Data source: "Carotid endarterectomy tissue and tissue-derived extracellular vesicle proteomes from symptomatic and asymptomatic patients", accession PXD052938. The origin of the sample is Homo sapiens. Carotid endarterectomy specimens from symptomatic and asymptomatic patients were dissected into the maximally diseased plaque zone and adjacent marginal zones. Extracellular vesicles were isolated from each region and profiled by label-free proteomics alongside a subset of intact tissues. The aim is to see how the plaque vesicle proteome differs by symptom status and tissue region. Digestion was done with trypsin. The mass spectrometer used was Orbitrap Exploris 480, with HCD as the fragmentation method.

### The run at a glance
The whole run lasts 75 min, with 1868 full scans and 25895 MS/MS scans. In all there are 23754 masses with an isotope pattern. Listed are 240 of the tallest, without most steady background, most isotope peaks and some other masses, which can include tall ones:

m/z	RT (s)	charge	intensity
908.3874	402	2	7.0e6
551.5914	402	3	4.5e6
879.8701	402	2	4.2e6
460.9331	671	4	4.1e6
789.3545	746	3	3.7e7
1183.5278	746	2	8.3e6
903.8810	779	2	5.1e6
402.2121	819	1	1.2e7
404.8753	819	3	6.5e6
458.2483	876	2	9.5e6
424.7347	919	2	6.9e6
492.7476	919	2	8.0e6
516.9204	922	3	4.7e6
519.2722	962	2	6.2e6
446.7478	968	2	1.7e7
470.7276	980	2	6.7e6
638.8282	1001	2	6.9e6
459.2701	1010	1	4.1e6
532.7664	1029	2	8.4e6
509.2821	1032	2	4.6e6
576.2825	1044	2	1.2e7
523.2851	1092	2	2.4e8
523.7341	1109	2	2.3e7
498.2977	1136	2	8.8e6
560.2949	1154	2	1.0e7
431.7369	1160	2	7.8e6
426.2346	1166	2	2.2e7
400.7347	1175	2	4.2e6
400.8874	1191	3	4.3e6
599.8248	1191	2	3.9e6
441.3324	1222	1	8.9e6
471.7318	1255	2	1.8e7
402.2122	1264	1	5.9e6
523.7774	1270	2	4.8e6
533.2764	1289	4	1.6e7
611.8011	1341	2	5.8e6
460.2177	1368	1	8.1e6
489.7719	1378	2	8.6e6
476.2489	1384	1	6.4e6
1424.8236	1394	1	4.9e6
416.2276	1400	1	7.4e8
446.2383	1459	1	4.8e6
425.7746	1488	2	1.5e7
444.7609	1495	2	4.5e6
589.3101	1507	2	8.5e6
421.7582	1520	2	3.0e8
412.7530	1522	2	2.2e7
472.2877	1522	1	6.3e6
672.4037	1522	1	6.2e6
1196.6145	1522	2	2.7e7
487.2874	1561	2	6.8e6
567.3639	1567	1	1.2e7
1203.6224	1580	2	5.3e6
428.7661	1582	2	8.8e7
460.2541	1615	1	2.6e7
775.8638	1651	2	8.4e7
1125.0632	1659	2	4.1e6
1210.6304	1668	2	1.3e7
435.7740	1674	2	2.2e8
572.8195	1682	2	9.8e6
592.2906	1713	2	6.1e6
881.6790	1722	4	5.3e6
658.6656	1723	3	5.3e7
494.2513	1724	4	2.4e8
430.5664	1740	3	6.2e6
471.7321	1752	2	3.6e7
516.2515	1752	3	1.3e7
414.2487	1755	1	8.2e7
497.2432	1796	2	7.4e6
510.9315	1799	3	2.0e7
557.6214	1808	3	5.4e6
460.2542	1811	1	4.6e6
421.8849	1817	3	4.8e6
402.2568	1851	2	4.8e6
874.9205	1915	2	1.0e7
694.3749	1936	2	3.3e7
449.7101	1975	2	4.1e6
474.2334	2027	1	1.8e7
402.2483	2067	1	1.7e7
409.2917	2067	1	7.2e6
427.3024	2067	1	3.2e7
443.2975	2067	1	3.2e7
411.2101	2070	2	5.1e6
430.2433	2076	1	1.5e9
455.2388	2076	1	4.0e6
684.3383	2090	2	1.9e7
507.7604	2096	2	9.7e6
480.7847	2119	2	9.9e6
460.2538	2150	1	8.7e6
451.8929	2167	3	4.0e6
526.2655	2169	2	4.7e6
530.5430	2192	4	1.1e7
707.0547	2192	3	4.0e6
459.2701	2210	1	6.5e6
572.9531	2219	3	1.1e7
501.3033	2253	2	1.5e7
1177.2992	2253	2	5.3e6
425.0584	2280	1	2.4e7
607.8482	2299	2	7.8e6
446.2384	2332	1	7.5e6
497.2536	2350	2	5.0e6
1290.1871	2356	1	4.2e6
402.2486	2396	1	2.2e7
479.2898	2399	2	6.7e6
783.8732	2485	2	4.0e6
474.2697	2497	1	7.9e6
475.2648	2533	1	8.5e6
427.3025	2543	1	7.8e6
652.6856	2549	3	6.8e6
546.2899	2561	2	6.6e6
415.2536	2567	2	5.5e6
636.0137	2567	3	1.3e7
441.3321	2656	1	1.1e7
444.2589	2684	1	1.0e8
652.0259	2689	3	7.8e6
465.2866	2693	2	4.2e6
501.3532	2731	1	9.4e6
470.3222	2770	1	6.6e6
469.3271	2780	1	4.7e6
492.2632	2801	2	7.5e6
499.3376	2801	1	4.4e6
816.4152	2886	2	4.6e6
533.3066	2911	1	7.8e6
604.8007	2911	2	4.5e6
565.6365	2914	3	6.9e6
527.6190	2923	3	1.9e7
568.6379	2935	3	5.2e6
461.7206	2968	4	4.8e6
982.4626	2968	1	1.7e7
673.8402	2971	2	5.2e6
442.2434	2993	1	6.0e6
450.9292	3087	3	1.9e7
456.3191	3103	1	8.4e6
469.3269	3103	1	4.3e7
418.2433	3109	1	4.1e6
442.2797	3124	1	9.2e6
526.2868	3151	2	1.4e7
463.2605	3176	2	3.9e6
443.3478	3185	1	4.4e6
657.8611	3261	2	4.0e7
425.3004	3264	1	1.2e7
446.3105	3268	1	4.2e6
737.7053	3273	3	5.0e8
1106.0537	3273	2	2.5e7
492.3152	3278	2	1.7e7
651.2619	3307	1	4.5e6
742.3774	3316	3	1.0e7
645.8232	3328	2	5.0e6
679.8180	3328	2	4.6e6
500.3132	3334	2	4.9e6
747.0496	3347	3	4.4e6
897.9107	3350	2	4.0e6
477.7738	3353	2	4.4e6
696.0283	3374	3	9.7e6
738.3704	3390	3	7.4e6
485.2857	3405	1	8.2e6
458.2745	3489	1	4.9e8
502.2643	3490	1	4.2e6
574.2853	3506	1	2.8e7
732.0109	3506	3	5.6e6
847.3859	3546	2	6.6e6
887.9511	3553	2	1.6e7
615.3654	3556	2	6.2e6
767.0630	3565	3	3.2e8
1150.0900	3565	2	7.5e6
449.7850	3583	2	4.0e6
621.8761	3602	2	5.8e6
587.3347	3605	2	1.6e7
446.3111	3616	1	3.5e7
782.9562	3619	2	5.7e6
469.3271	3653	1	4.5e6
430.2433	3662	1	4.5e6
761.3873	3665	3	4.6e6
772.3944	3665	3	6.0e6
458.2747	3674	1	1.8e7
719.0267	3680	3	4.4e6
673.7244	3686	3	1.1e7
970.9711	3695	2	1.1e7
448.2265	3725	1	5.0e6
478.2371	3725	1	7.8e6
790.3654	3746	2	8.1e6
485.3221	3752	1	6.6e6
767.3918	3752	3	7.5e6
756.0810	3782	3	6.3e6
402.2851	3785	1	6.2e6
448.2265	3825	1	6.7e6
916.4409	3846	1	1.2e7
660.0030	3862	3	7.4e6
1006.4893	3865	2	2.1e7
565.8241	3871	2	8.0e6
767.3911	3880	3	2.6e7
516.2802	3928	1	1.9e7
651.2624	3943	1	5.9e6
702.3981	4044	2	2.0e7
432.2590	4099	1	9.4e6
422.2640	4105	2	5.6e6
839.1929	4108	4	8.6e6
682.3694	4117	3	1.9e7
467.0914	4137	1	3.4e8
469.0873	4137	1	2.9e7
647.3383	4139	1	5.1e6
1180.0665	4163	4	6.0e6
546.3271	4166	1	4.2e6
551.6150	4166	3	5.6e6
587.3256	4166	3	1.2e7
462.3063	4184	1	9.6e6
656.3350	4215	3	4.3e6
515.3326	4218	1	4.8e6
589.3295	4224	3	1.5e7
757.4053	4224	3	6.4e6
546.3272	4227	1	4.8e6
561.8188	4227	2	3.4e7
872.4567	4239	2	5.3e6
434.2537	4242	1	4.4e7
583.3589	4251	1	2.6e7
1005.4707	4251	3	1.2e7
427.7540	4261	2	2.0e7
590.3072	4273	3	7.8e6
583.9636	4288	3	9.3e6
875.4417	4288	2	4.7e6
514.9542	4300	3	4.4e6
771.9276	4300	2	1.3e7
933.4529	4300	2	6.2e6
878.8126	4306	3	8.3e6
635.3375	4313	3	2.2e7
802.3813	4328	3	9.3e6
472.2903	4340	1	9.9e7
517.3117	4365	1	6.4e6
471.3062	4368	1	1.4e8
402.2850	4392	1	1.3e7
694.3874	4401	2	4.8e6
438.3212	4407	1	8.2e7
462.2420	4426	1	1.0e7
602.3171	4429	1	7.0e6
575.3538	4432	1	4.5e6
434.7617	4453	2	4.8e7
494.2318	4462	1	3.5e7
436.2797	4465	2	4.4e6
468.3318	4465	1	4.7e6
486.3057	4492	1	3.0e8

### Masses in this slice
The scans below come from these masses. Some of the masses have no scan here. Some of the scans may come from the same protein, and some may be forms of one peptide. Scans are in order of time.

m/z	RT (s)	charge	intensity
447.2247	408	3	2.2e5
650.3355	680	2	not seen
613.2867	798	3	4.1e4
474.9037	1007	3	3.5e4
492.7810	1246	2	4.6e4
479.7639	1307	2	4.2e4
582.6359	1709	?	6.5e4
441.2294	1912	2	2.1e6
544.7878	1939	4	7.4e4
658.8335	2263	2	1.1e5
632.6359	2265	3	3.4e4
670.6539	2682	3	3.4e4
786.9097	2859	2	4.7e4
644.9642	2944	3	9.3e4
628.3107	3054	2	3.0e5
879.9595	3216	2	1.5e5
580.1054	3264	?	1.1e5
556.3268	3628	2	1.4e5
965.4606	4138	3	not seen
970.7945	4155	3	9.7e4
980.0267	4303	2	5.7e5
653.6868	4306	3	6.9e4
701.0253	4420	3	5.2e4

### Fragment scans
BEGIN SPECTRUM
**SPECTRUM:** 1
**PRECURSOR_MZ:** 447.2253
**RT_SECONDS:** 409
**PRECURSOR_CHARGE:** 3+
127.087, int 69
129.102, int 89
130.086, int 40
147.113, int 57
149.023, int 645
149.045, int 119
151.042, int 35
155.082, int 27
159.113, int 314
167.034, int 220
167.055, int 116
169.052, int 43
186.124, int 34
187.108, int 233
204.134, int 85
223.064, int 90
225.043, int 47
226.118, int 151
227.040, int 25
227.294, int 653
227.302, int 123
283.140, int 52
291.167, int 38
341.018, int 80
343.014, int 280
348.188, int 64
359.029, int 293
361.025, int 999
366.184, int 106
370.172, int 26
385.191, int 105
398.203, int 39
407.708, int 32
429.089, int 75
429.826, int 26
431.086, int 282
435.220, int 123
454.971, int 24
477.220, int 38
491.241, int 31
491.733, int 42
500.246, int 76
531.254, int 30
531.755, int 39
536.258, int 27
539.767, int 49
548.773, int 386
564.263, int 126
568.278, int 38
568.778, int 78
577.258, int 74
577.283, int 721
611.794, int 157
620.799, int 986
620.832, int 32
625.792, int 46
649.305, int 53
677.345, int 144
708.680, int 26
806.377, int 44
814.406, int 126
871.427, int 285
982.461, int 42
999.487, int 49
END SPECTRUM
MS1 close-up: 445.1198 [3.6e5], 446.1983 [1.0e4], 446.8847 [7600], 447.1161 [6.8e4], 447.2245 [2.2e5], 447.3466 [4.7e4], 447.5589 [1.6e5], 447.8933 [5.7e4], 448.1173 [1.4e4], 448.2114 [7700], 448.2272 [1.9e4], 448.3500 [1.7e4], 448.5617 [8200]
Peptide matches:
* VSGPQGHLESGSGK (prob. 0.99)
Identified fragments:
127.09  int(GP-CO)
129.10  y1-H2O
130.09  y1-NH3
147.11  y1
155.08  int(GP)
159.11  a2
186.12  y2-H2O
187.11  b2
204.13  y2
226.12  b3-H2O
283.14  int(GPQ)
291.17  y3
348.19  y4
366.18  y11^3+
370.17  int(SGPQ)
385.19  y12^3+
407.71  y8^2+
435.22  y5
491.24  y10-H2O^2+
491.73  y10-NH3^2+
500.25  y10^2+
539.77  y11-H2O^2+
548.77  y11^2+
564.26  y6
568.28  y12-H2O^2+
577.28  y12^2+
611.79  y13-H2O^2+
620.80  y13^2+
677.35  y7
814.41  y8
871.43  y9
982.46  y10-NH3
999.49  y10

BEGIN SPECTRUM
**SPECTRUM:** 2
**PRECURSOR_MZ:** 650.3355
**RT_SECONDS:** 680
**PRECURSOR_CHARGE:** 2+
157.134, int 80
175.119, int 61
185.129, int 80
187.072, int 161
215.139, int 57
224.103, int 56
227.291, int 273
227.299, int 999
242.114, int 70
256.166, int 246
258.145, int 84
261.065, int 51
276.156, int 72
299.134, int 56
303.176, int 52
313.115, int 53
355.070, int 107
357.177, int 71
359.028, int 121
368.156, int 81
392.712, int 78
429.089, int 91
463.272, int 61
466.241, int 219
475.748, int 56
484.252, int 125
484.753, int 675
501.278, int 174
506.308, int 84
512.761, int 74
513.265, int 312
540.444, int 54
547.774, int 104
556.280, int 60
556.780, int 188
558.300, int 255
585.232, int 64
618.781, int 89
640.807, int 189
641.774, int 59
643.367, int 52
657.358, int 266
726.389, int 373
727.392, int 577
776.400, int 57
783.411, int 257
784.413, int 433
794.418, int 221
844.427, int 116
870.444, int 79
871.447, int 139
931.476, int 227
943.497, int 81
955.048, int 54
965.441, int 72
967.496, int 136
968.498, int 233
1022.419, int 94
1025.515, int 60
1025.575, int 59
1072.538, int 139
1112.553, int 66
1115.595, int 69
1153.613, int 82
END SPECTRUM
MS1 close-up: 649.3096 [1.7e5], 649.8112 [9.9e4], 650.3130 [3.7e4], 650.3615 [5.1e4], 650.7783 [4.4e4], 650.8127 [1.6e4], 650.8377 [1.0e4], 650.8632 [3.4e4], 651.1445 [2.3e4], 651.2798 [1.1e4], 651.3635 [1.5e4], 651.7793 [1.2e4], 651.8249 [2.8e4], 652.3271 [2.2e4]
Peptide matches:
* VQEVTQNSPAAR (prob. 0.75)
* something unlisted (prob. 0.25)
Identified fragments:
175.12  y1
357.18  b3
484.25  y5-NH3
501.28  y5
844.43  y8
943.50  y9
1072.54  y10

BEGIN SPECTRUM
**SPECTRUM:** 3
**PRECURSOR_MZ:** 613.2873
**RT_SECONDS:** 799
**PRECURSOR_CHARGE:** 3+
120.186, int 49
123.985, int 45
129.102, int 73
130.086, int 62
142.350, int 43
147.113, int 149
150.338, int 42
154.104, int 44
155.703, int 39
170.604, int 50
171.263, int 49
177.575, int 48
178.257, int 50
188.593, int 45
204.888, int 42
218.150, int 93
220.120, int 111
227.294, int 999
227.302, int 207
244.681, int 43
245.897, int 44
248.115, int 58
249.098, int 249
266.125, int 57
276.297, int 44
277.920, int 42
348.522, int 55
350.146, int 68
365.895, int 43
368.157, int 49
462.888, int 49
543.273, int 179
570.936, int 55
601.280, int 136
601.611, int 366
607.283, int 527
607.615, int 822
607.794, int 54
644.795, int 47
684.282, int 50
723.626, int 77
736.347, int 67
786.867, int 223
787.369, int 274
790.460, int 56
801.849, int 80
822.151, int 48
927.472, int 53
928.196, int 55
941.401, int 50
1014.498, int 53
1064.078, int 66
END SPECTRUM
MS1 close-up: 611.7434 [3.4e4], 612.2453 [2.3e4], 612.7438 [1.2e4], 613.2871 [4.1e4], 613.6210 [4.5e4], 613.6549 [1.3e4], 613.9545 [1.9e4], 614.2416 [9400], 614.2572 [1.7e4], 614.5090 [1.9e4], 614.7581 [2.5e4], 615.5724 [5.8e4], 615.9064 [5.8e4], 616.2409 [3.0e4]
Peptide matches:
* QHTEQEASYGRDAFAK (prob. 0.99)
Identified fragments:
129.10  y1-H2O
130.09  y1-NH3
147.11  y1
218.15  y2
248.12  b2-H2O
249.10  b2-NH3
266.13  b2
350.15  b3-NH3
368.16  b6-H2O^2+
543.27  y10^2+
607.28  p-H2O^3+
607.62  p-NH3^3+
607.79  y11^2+
736.35  y13^2+
786.87  y14^2+
787.37  y14^2+ isotope
801.85  b14-H2O^2+
927.47  y8
1014.50  y9

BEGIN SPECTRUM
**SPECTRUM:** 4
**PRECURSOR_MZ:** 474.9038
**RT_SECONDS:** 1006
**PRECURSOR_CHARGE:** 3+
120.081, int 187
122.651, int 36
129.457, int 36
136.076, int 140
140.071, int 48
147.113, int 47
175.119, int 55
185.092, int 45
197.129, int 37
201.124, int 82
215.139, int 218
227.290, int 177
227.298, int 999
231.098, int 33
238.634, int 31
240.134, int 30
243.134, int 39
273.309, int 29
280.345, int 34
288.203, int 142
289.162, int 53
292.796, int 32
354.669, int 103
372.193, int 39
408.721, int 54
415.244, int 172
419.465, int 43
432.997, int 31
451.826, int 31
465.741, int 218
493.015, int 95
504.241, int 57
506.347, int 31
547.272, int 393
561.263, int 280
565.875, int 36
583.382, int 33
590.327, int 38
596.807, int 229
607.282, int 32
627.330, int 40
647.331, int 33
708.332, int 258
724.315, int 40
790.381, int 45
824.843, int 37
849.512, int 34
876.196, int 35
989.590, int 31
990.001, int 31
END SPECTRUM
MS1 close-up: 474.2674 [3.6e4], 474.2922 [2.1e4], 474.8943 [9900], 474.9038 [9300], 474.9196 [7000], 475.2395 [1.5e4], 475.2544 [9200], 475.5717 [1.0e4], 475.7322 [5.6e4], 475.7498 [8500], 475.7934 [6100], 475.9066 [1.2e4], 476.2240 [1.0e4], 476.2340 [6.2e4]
Peptide matches:
* ETVYNLREENR (prob. 0.99)
Identified fragments:
136.08  imm(Y)
175.12  y1
231.10  b2
289.16  y2
408.72  y6^2+
465.74  y7^2+
547.27  y8^2+
596.81  y9^2+
647.33  y10^2+

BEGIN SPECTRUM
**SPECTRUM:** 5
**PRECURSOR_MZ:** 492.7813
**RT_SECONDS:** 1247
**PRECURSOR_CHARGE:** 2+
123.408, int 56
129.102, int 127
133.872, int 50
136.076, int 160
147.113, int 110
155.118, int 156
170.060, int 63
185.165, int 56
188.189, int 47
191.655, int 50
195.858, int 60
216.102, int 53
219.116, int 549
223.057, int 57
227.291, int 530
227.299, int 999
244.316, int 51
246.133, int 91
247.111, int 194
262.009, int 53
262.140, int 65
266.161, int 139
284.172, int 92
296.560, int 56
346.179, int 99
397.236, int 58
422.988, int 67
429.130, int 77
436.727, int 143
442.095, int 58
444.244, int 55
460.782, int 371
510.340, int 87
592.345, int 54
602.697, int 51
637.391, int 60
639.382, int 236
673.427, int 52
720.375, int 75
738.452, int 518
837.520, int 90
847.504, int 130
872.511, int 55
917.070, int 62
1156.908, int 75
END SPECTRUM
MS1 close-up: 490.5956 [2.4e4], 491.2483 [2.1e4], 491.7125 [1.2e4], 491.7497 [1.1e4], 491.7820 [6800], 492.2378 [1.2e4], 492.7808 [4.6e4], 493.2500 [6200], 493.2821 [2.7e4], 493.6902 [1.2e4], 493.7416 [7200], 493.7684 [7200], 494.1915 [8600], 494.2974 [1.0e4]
Peptide matches:
* M(+15.99)VVELLHK (prob. 0.99)
Identified fragments:
129.10  y1-H2O
147.11  y1
219.12  a2
247.11  b2
266.16  y2-H2O
284.17  y2
346.18  b3
460.78  p-CH4SO^2+
510.34  y4
637.39  b6-CH4SO
639.38  y5
738.45  y6
837.52  y7

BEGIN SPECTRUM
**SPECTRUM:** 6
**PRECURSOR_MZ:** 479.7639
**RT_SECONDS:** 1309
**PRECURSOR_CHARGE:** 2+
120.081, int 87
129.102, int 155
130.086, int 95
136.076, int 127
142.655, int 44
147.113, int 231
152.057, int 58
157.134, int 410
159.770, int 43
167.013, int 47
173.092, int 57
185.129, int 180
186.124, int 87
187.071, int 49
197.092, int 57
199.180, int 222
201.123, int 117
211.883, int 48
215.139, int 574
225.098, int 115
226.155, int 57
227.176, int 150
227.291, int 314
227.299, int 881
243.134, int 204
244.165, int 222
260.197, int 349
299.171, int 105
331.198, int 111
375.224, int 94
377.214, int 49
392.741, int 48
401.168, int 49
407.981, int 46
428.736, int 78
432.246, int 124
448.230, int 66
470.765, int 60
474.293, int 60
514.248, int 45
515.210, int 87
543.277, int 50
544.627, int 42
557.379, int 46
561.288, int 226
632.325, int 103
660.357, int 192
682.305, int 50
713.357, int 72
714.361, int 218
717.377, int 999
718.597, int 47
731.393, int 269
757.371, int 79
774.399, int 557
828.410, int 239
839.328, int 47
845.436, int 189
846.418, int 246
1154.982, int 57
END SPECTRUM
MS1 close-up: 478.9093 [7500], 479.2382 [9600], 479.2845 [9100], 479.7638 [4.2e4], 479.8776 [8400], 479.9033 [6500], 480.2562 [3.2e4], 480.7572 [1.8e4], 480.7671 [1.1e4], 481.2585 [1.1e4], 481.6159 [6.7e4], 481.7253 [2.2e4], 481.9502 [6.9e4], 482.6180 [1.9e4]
Peptide matches:
* LANVEGDLK (prob. 0.99)
Identified fragments:
129.10  y1-H2O
130.09  y1-NH3
147.11  y1
157.13  a2
185.13  b2
260.20  y2
299.17  b3
375.22  y3
401.17  int(VEGD)
432.25  y4
543.28  y5-H2O
561.29  y5
660.36  y6
682.31  b7-NH3
757.37  y7-NH3
774.40  y7
828.41  y8-NH3
845.44  y8

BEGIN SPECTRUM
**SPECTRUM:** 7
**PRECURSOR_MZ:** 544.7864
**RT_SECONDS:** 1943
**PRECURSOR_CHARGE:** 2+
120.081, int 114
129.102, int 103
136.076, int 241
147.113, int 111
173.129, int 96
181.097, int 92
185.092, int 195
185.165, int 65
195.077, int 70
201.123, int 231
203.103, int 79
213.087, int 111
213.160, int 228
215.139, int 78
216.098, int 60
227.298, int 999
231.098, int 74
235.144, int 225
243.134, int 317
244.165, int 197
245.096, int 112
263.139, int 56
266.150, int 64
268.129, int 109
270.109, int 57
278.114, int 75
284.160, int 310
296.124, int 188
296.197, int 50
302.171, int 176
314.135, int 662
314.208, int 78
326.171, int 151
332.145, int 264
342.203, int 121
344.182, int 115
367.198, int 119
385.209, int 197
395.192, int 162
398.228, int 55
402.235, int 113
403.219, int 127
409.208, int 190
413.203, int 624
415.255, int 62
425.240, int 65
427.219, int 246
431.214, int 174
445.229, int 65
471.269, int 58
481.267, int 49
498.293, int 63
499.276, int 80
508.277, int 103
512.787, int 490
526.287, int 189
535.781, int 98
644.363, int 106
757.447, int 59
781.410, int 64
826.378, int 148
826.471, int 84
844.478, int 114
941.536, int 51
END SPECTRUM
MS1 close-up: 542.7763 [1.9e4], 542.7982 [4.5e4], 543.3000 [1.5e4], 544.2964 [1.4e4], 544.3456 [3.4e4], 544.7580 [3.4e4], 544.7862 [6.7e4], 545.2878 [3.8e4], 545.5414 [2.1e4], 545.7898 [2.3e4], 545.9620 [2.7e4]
Peptide matches:
* M(+15.99)PSLEISAPK (prob. 0.90)
Identified fragments:
129.10  y1-H2O
147.11  y1
181.10  b2-CH4SO
244.17  y2
245.10  b2
268.13  b3-CH4SO
385.21  y4-NH3
402.24  y4
471.27  y9^2+
498.29  y5-NH3
512.79  p-CH4SO^2+
535.78  p-H2O^2+
644.36  y6
757.45  y7
781.41  b8-CH4SO
826.47  y8-H2O
844.48  y8
941.54  y9

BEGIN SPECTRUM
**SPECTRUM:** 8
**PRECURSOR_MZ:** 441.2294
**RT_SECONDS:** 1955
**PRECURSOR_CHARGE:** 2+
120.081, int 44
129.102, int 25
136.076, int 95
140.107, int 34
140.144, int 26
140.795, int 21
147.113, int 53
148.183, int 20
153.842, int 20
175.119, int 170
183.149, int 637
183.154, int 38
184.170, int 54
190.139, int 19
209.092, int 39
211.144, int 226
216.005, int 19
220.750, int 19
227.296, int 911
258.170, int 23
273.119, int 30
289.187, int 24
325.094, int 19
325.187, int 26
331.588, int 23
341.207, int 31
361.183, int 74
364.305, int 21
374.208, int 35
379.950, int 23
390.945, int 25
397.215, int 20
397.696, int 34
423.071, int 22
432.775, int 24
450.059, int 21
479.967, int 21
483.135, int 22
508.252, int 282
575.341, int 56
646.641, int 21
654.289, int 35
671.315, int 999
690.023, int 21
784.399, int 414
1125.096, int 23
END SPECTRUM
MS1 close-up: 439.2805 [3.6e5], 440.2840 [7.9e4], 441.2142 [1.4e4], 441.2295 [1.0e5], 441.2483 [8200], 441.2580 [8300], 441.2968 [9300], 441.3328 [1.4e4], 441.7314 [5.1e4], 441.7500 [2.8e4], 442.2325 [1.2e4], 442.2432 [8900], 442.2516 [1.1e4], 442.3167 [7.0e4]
Peptide matches:
* PLYFADR (prob. 0.80)
* something unlisted (prob. 0.20)
Identified fragments:
120.08  imm(F)
136.08  imm(Y)
175.12  y1
183.15  a2
211.14  b2
273.12  y2-NH3
361.18  y3
374.21  b3
508.25  y4
654.29  y5-NH3
671.32  y5
784.40  y6

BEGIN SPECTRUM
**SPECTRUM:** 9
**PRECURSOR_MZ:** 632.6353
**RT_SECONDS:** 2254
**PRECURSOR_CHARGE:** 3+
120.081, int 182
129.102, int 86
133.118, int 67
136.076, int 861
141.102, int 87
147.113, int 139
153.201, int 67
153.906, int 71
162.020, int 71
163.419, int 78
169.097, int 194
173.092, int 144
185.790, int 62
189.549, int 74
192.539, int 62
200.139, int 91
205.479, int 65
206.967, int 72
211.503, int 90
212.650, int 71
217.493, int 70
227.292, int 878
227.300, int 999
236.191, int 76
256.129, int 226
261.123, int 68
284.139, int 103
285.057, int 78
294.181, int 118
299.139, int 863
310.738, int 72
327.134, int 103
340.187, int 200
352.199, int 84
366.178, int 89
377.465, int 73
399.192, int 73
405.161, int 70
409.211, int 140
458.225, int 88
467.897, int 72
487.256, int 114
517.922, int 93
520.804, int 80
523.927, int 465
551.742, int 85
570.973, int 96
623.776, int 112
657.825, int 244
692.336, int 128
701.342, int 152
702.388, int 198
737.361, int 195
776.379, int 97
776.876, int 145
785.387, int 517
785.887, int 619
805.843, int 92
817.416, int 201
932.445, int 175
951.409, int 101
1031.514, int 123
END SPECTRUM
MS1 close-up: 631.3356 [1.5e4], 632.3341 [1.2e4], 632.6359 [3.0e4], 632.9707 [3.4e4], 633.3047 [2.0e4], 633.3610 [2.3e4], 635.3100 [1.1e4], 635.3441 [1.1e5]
Peptide matches:
* YYPASPWVDN(+0.98)SRTPNK (prob. 0.90)
* YYPASPWVDNSRTPN(+0.98)K (prob. 0.05)
The site of the modification is ambiguous.
Identified fragments, assuming the first:
129.10  y1-H2O
136.08  imm(Y)
147.11  y1
256.13  int(PAS)
299.14  a2
327.13  b2
409.21  y7^2+
523.93  y14^3+
657.83  y11^2+
692.34  y12-H2O^2+
701.34  y12^2+
702.39  y6
776.38  y14-H2O^2+
776.88  y14-NH3^2+
785.39  y14^2+
785.89  y14^2+ isotope
817.42  y7
932.45  y8
1031.51  y9

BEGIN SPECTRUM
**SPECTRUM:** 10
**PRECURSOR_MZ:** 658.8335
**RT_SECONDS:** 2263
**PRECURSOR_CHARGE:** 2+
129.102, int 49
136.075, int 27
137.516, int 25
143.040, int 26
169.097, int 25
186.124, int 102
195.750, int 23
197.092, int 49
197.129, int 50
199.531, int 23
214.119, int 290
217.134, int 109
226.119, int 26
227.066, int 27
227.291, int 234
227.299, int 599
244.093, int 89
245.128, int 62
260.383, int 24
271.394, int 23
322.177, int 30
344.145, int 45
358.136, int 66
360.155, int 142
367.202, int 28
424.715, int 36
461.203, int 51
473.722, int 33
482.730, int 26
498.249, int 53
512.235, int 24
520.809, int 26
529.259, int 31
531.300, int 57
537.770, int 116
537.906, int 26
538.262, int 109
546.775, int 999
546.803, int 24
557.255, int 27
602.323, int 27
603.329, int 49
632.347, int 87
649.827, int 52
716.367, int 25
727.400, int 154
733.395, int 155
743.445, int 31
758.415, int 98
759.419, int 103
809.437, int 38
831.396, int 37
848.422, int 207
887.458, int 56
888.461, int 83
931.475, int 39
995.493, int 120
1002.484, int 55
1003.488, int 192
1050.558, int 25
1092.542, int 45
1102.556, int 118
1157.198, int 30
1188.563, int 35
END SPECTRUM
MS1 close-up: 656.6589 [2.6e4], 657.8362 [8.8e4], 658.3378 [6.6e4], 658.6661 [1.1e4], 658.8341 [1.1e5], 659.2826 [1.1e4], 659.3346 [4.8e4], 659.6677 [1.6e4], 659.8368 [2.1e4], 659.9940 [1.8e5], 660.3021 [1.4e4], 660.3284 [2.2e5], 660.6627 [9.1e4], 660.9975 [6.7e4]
Peptide matches:
* (-17.03)-QIPFDTTNNRK (prob. 0.99)
Identified fragments:
129.10  y1-H2O
197.13  a2
322.18  b3
360.16  int(PFD)
367.20  y6^2+
424.72  y7^2+
461.20  int(PFDT)
498.25  y8^2+
531.30  y4
537.77  y9-H2O^2+
538.26  y9-NH3^2+
546.78  y9^2+
632.35  y5
649.83  p-H2O^2+
716.37  y6-NH3
733.40  y6
831.40  y7-NH3
848.42  y7
995.49  y8
1092.54  y9

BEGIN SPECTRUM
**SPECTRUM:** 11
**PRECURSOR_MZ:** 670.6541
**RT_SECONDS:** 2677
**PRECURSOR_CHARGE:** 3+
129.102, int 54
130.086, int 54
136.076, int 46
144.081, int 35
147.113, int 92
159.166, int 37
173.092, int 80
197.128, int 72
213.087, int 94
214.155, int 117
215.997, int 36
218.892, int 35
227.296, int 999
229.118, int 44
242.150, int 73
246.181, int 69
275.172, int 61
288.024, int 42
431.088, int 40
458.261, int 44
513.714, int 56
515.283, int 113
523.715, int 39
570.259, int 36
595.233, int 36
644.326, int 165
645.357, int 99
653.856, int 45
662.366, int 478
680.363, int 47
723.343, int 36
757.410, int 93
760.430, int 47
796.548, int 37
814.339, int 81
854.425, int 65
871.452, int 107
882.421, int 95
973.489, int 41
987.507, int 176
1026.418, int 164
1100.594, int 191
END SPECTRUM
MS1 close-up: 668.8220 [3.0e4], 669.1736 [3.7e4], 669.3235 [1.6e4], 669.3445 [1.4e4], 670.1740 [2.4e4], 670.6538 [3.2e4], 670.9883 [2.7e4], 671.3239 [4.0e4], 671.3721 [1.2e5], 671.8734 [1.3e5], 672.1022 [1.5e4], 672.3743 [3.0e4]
Peptide matches:
* LDVHM(+15.99)DSPDINIEGPDVK (prob. 0.95)
Identified fragments:
129.10  y1-H2O
130.09  y1-NH3
147.11  y1
229.12  b2
246.18  y2
458.26  y4
513.71  b9^2+
515.28  y5
570.26  b10^2+
644.33  y6
757.41  y7
814.34  b7
854.43  y8-NH3
871.45  y8
882.42  y16-H2O^2+
1026.42  b9

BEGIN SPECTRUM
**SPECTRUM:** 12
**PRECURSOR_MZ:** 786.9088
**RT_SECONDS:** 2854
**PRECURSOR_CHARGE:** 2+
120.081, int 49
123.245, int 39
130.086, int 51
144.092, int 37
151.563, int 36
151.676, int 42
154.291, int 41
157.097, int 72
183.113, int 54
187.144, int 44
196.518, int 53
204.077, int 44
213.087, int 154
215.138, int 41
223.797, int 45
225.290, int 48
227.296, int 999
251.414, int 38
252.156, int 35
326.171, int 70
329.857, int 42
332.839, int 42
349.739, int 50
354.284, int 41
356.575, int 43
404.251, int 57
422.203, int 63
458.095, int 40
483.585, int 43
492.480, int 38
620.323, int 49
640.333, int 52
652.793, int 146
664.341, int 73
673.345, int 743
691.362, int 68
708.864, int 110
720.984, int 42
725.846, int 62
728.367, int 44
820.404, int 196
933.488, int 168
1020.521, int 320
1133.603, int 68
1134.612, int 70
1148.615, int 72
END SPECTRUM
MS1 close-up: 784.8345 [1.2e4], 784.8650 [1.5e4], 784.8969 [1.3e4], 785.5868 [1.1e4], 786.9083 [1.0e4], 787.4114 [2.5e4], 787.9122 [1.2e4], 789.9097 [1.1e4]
Peptide matches:
* VGAPDLSLEASEGSIK (prob. 0.99)
Identified fragments:
130.09  y1-NH3
157.10  b2
213.09  int(PD)
326.17  int(PDL)
404.25  y4
422.20  b5-H2O
620.32  y6
640.33  b7
664.34  y13-H2O^2+
673.35  y13^2+
691.36  y7
708.86  y14^2+
728.37  y15-H2O^2+
820.40  y8
933.49  y9
1020.52  y10
1133.60  y11
1134.61  y11 isotope

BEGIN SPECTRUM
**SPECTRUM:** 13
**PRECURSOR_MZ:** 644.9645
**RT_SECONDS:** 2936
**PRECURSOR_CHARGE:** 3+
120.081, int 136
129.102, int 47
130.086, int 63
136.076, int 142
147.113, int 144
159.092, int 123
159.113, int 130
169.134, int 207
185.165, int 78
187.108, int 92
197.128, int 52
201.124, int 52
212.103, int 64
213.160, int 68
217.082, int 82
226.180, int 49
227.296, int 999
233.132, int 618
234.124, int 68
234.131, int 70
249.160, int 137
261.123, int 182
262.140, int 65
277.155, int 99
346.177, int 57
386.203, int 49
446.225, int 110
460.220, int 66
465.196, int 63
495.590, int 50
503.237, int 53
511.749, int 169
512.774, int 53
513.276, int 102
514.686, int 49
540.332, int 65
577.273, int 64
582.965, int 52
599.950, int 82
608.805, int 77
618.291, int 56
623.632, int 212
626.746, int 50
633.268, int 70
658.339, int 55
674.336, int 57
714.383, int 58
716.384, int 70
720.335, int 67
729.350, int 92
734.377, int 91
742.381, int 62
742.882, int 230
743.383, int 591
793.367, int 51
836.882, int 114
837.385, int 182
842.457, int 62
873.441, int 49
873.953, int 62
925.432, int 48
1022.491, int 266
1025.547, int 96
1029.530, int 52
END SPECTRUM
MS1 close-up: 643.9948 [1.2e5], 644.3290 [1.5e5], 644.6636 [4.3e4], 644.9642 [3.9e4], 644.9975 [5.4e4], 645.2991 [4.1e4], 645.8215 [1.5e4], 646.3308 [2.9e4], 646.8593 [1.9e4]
Peptide matches:
* M(+15.99)ISEFTWPNHDLPSDK (prob. 0.99)
Identified fragments:
120.08  imm(F)
129.10  y1-H2O
130.09  y1-NH3
147.11  y1
159.09  imm(W)
197.13  b2-CH4SO
233.13  a2
261.12  b2
262.14  y2
446.23  y4
465.20  int(SEFT)
503.24  y9-NH3^2+
511.75  y9^2+
577.27  int(PNHDL)
623.63  p-CH4SO^3+
674.34  y6
720.34  y12-NH3^2+
793.37  y13^2+
836.88  y14^2+
837.39  y14^2+ isotope
925.43  y8
1022.49  y9

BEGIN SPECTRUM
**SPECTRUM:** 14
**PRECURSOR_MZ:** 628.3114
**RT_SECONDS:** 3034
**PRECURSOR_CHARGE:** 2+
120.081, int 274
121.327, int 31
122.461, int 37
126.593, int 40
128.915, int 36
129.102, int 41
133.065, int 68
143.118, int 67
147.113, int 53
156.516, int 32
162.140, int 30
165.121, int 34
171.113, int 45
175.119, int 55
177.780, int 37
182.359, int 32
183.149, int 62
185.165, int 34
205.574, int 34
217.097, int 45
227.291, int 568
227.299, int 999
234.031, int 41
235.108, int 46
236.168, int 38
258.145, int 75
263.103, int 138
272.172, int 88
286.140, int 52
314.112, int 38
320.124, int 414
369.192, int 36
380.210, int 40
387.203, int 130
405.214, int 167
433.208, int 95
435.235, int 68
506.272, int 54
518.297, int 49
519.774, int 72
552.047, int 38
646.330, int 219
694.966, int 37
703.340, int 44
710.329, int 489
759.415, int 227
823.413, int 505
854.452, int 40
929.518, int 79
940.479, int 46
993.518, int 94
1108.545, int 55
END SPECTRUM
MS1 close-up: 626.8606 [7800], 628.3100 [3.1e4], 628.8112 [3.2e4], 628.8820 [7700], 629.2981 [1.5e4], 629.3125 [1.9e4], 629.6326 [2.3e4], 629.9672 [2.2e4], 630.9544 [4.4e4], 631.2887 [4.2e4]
Peptide matches:
* FDGILGM(+15.99)AYPR (prob. 0.99)
Identified fragments:
120.08  imm(F)
175.12  y1
235.11  a2
263.10  b2
272.17  y2
286.14  int(DGI)
320.12  b3
405.21  a4
433.21  b4
435.24  y3
506.27  y4
646.33  y6-CH4SO
710.33  y6
759.42  y7-CH4SO
823.41  y7
929.52  y9-CH4SO
993.52  y9
1108.55  y10

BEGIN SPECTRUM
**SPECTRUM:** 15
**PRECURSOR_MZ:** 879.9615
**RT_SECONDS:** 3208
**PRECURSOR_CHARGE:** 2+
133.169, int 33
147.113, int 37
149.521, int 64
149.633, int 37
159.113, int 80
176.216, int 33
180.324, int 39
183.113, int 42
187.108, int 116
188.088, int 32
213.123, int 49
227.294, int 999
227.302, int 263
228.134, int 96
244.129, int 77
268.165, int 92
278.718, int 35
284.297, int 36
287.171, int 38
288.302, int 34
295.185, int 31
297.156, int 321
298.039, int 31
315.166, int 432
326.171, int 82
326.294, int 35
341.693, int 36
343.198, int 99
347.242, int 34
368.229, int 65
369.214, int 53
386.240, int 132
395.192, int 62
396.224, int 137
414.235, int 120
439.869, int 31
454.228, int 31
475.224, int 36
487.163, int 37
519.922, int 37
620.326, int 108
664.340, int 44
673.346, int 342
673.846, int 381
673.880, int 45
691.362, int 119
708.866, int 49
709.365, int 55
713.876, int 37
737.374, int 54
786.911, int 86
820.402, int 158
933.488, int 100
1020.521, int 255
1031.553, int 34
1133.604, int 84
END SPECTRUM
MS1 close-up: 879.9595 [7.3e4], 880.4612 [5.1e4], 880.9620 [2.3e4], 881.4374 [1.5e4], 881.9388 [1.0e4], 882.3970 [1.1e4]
Relative to scan 12, the neutral mass is about 186.11 Da heavier. Recurring here: scan 12's y6, y7, y8, y9, y10, y11, y13^2+ and y14^2+. Shifted by that mass: that scan's b2 to 343.20 (b4 here).
Peptide matches:
* VSVGAPDLSLEASEGSIK (prob. 0.99)
Identified fragments:
147.11  y1
159.11  a2
187.11  b2
228.13  int(VGA)
244.13  int(SVG)
268.17  b3-H2O
315.17  int(SVGA)
326.17  int(PDL)
343.20  b4
386.24  y4-H2O
396.22  b5-H2O
414.24  b5
620.33  y6
664.34  y13-H2O^2+
673.35  y13^2+
673.85  y13^2+ isotope
691.36  y7
708.87  y14^2+
709.37  y14^2+ isotope
737.37  y15^2+
786.91  y16^2+
820.40  y8
933.49  y9
1020.52  y10
1133.60  y11

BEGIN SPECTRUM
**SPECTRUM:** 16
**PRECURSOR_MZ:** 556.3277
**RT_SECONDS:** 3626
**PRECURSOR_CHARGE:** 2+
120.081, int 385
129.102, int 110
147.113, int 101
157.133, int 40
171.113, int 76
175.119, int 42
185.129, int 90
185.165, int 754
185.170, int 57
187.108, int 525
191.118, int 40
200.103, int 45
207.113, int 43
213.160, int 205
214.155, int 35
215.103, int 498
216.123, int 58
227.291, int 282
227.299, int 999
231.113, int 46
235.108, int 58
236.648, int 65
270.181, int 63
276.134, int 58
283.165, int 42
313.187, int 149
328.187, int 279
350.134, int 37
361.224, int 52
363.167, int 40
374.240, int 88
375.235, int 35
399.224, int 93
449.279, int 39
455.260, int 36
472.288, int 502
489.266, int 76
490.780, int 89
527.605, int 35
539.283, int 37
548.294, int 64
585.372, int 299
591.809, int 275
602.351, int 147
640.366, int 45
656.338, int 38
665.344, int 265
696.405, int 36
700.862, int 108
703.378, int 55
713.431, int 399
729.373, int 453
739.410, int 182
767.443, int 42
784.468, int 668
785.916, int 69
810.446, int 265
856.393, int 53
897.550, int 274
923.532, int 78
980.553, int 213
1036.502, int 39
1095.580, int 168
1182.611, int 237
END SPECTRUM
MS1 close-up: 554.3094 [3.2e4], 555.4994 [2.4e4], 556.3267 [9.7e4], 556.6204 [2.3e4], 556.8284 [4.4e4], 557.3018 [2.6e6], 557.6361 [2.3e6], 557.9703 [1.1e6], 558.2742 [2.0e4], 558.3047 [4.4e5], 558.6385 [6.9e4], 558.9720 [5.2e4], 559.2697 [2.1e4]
Peptide matches:
* DVLAQLPSLR (prob. 0.99)
Identified fragments:
175.12  y1
187.11  a2
215.10  b2
313.19  int(LAQ)
328.19  b3
375.24  y3
399.22  b4
449.28  y8^2+
455.26  y4-NH3
472.29  y4
585.37  y5
640.37  b6
696.41  y6-NH3
713.43  y6
767.44  y7-NH3
784.47  y7
897.55  y8

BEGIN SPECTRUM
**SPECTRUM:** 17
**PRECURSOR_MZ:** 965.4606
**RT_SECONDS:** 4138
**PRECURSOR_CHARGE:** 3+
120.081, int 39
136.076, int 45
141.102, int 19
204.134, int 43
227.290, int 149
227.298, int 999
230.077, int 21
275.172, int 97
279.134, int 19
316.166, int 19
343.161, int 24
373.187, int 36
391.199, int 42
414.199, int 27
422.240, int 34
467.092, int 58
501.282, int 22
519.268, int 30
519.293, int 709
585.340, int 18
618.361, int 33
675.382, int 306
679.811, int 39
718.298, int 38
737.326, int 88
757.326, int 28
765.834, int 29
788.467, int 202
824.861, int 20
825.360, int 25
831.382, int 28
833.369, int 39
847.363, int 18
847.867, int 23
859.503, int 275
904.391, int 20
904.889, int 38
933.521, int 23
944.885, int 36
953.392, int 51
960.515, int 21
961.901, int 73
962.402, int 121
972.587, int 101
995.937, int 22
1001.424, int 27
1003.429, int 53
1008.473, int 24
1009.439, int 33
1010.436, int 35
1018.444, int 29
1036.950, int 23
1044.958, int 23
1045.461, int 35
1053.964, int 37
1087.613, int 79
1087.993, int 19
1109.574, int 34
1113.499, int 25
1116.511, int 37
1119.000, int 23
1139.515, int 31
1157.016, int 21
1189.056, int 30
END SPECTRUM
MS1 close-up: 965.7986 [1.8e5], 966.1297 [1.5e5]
Peptide matches:
* FGSAM(+15.99)AHLGDLNQDGYNDIAIGVPFAGK (prob. 0.99)
Identified fragments:
120.08  imm(F)
136.08  imm(Y)
204.13  y2
230.08  int(ND)
275.17  y3
316.17  int(PFA)
343.16  int(DLN)
373.19  int(PFAG)
414.20  int(NDIA)
422.24  y4
519.29  y5
618.36  y6
675.38  y7
679.81  b13^2+
718.30  b7
737.33  b14^2+
757.33  b15-NH3^2+
765.83  b15^2+
788.47  y8
831.38  b8
847.36  b16^2+
847.87  b16^2+ isotope
859.50  y9
904.39  b17^2+
904.89  b17^2+ isotope
953.39  b18-NH3^2+
961.90  b18^2+
962.40  b18^2+ isotope
972.59  y10
1003.43  b10
1009.44  b19-H2O^2+
1018.44  b19^2+
1044.96  b20-H2O^2+
1045.46  b20-H2O^2+ isotope
1053.96  b20^2+
1087.61  y11
1116.51  b11

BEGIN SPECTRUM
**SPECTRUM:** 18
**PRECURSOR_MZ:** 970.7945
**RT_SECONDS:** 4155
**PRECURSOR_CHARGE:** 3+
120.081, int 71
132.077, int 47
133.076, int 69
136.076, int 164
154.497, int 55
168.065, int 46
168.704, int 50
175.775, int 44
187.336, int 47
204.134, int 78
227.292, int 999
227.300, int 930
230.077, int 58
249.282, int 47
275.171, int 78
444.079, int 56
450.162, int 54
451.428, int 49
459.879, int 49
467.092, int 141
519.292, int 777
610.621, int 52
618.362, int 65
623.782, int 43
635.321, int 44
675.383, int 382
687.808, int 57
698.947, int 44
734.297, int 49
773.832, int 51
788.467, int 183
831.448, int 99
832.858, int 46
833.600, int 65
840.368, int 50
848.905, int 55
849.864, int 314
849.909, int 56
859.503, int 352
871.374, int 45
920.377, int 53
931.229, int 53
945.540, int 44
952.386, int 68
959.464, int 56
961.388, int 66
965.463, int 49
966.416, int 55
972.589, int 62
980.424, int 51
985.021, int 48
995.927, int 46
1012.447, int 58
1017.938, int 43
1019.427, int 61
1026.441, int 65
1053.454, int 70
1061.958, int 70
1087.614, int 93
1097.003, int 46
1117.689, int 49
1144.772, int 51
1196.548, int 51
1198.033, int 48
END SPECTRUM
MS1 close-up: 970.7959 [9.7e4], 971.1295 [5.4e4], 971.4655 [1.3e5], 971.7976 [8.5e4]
Compared with scan 17, the neutral mass is about 16.00 Da heavier. Recurring here: scan 17's y3, y5, y6, y7, y8, y9, y10 and y11. Shifted by that mass, divided by the ion's charge: that scan's b7 to 734.30, b10 to 1019.43, b13^2+ to 687.81, b15^2+ to 773.83, b19^2+ to 1026.44.
Peptide matches:
* FGSAM(+31.99)AHLGDLNQDGYNDIAIGVPFAGK (prob. 0.85)
* something unlisted (prob. 0.15)
Identified fragments:
120.08  imm(F)
136.08  imm(Y)
204.13  y2
230.08  int(ND)
275.17  y3
450.16  int(DGYN)
519.29  y5
618.36  y6
623.78  b12^2+
675.38  y7
687.81  b13^2+
734.30  b7
773.83  b15^2+
788.47  y8
859.50  y9
961.39  b18-NH3^2+
972.59  y10
1017.94  b19-NH3^2+
1019.43  b10
1026.44  b19^2+
1053.45  b20-NH3^2+
1061.96  b20^2+
1087.61  y11
1196.55  b23^2+

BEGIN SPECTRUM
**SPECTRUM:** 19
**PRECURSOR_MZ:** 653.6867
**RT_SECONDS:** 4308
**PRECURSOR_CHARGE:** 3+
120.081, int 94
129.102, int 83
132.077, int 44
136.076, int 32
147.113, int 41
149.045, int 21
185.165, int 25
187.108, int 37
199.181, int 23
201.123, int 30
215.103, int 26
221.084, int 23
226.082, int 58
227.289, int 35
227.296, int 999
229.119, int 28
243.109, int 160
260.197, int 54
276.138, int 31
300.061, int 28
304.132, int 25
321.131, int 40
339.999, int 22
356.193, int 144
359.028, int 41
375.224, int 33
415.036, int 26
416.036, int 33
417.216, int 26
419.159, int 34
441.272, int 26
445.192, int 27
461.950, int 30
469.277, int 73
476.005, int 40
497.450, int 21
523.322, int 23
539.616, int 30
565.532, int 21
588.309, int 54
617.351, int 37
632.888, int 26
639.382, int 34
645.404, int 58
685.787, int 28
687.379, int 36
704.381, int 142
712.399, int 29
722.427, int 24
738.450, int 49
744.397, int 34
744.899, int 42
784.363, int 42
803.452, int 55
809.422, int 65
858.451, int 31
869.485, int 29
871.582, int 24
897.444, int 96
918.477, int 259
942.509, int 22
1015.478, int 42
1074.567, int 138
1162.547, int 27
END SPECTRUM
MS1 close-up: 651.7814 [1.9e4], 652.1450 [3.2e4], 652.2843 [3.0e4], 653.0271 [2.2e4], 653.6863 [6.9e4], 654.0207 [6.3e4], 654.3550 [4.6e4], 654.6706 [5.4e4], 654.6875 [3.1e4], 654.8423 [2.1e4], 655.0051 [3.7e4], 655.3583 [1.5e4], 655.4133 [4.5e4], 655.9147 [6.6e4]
Peptide matches:
* NQLILGVM(+15.99)GVDVSLEDIK (prob. 0.99)
Identified fragments:
129.10  y1-H2O
147.11  y1
226.08  b2-NH3
243.11  b2
260.20  y2
304.13  int(GVM(+15.99))
356.19  b3
375.22  y3
417.22  int(LGVM(+15.99))
419.16  int(M(+15.99)GVD)
445.19  int(SLED)
469.28  b4
617.35  y5
639.38  b6
704.38  y6
738.45  b7
803.45  y7
918.48  y8
942.51  b9
1074.57  y10
Looks chimeric with: LLEMEEQAAFLVGSATPR, charge 3, m/z 654.67; its peaks: y6 588.31, y7 687.38, b9 1015.48, b10 1162.55

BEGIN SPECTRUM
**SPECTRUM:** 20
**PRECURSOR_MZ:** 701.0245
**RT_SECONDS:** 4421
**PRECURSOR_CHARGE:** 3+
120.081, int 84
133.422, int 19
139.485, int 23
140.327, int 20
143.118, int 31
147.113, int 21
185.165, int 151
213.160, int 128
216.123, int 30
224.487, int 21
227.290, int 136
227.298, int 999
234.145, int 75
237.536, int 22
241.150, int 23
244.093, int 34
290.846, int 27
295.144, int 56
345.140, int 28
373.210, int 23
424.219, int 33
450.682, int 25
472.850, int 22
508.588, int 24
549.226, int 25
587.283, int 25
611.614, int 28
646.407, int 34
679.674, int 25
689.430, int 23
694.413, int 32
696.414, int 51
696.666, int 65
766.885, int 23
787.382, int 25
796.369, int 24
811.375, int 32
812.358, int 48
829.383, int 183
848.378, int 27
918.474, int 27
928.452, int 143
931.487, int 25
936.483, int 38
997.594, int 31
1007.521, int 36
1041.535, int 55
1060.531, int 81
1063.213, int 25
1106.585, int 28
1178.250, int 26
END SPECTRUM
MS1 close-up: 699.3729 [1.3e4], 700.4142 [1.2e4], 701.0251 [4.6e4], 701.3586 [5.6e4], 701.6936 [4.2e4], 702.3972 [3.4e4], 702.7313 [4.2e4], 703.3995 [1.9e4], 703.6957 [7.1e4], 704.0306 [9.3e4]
Peptide matches:
* VLLDAGFTNELVQNYW(+3.99)SK (prob. 0.90)
Identified fragments:
120.08  imm(F)
147.11  y1
185.17  a2
213.16  b2
234.15  y2
244.09  int(DAG)
345.14  int(TNE)
424.22  y3
587.28  y4
811.38  y6-H2O
812.36  y6-NH3
829.38  y6
928.45  y7
931.49  b9
1041.54  y8
1060.53  b10

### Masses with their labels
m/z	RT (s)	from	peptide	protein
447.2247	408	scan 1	VSGPQGHLESGSGK	AHNAK
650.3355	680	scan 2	VQEVTQNSPAAR (uncertain)	AHNAK, if the peptide is right
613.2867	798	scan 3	QHTEQEASYGRDAFAK	MYO1D
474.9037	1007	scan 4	ETVYNLREENR	GOLIM4
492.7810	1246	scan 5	M(+15.99)VVELLHK	ANK1
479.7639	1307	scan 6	LANVEGDLK	AHNAK
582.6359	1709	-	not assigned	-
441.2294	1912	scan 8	PLYFADR (uncertain)	ANXA2, if the peptide is right
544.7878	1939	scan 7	M(+15.99)PSLEISAPK	AHNAK
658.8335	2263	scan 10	(-17.03)-QIPFDTTNNRK	ITGA8
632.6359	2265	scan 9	YYPASPWVDN(+0.98)SRTPNK (site uncertain)	CACNA2D1
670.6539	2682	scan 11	LDVHM(+15.99)DSPDINIEGPDVK	AHNAK
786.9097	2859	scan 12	VGAPDLSLEASEGSIK	AHNAK
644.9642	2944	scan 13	M(+15.99)ISEFTWPNHDLPSDK	MYO1D
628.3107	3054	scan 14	FDGILGM(+15.99)AYPR	CTSD
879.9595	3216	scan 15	VSVGAPDLSLEASEGSIK	AHNAK
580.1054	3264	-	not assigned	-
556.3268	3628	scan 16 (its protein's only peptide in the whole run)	DVLAQLPSLR	TPBG (rests on one peptide)
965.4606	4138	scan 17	FGSAM(+15.99)AHLGDLNQDGYNDIAIGVPFAGK	ITGA8
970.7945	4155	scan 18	FGSAM(+31.99)AHLGDLNQDGYNDIAIGVPFAGK	ITGA8
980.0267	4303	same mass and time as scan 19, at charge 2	NQLILGVM(+15.99)GVDVSLEDIK	CACNA2D1
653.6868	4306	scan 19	NQLILGVM(+15.99)GVDVSLEDIK	CACNA2D1
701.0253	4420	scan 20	VLLDAGFTNELVQNYW(+3.99)SK	CACNA2D1

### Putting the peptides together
- Scans 1, 6, 7, 11, 12 and 15: 6 peptides of Neuroblast differentiation-associated protein AHNAK (AHNAK, Q09666). These scans cover residues 3241-3249, 4906-4915, 4954-4971, 5385-5402 and 5642-5655 of its 5890 residues. Scan 2 may belong here too.
- Scans 3 and 13: 2 peptides of Unconventional myosin-Id (MYO1D, O94832). These scans cover residues 330-345 and 641-656 of its 1006 residues.
- Scans 9, 19 and 20: 3 peptides of Voltage-dependent calcium channel subunit alpha-2/delta-1 (CACNA2D1, P54289). These scans cover residues 217-232, 481-498 and 705-722 of its 1103 residues.
- Scans 10, 17 and 18: 2 peptides of Integrin alpha-8 (ITGA8, P53708). These scans cover residues 108-118 and 386-413 of its 1063 residues.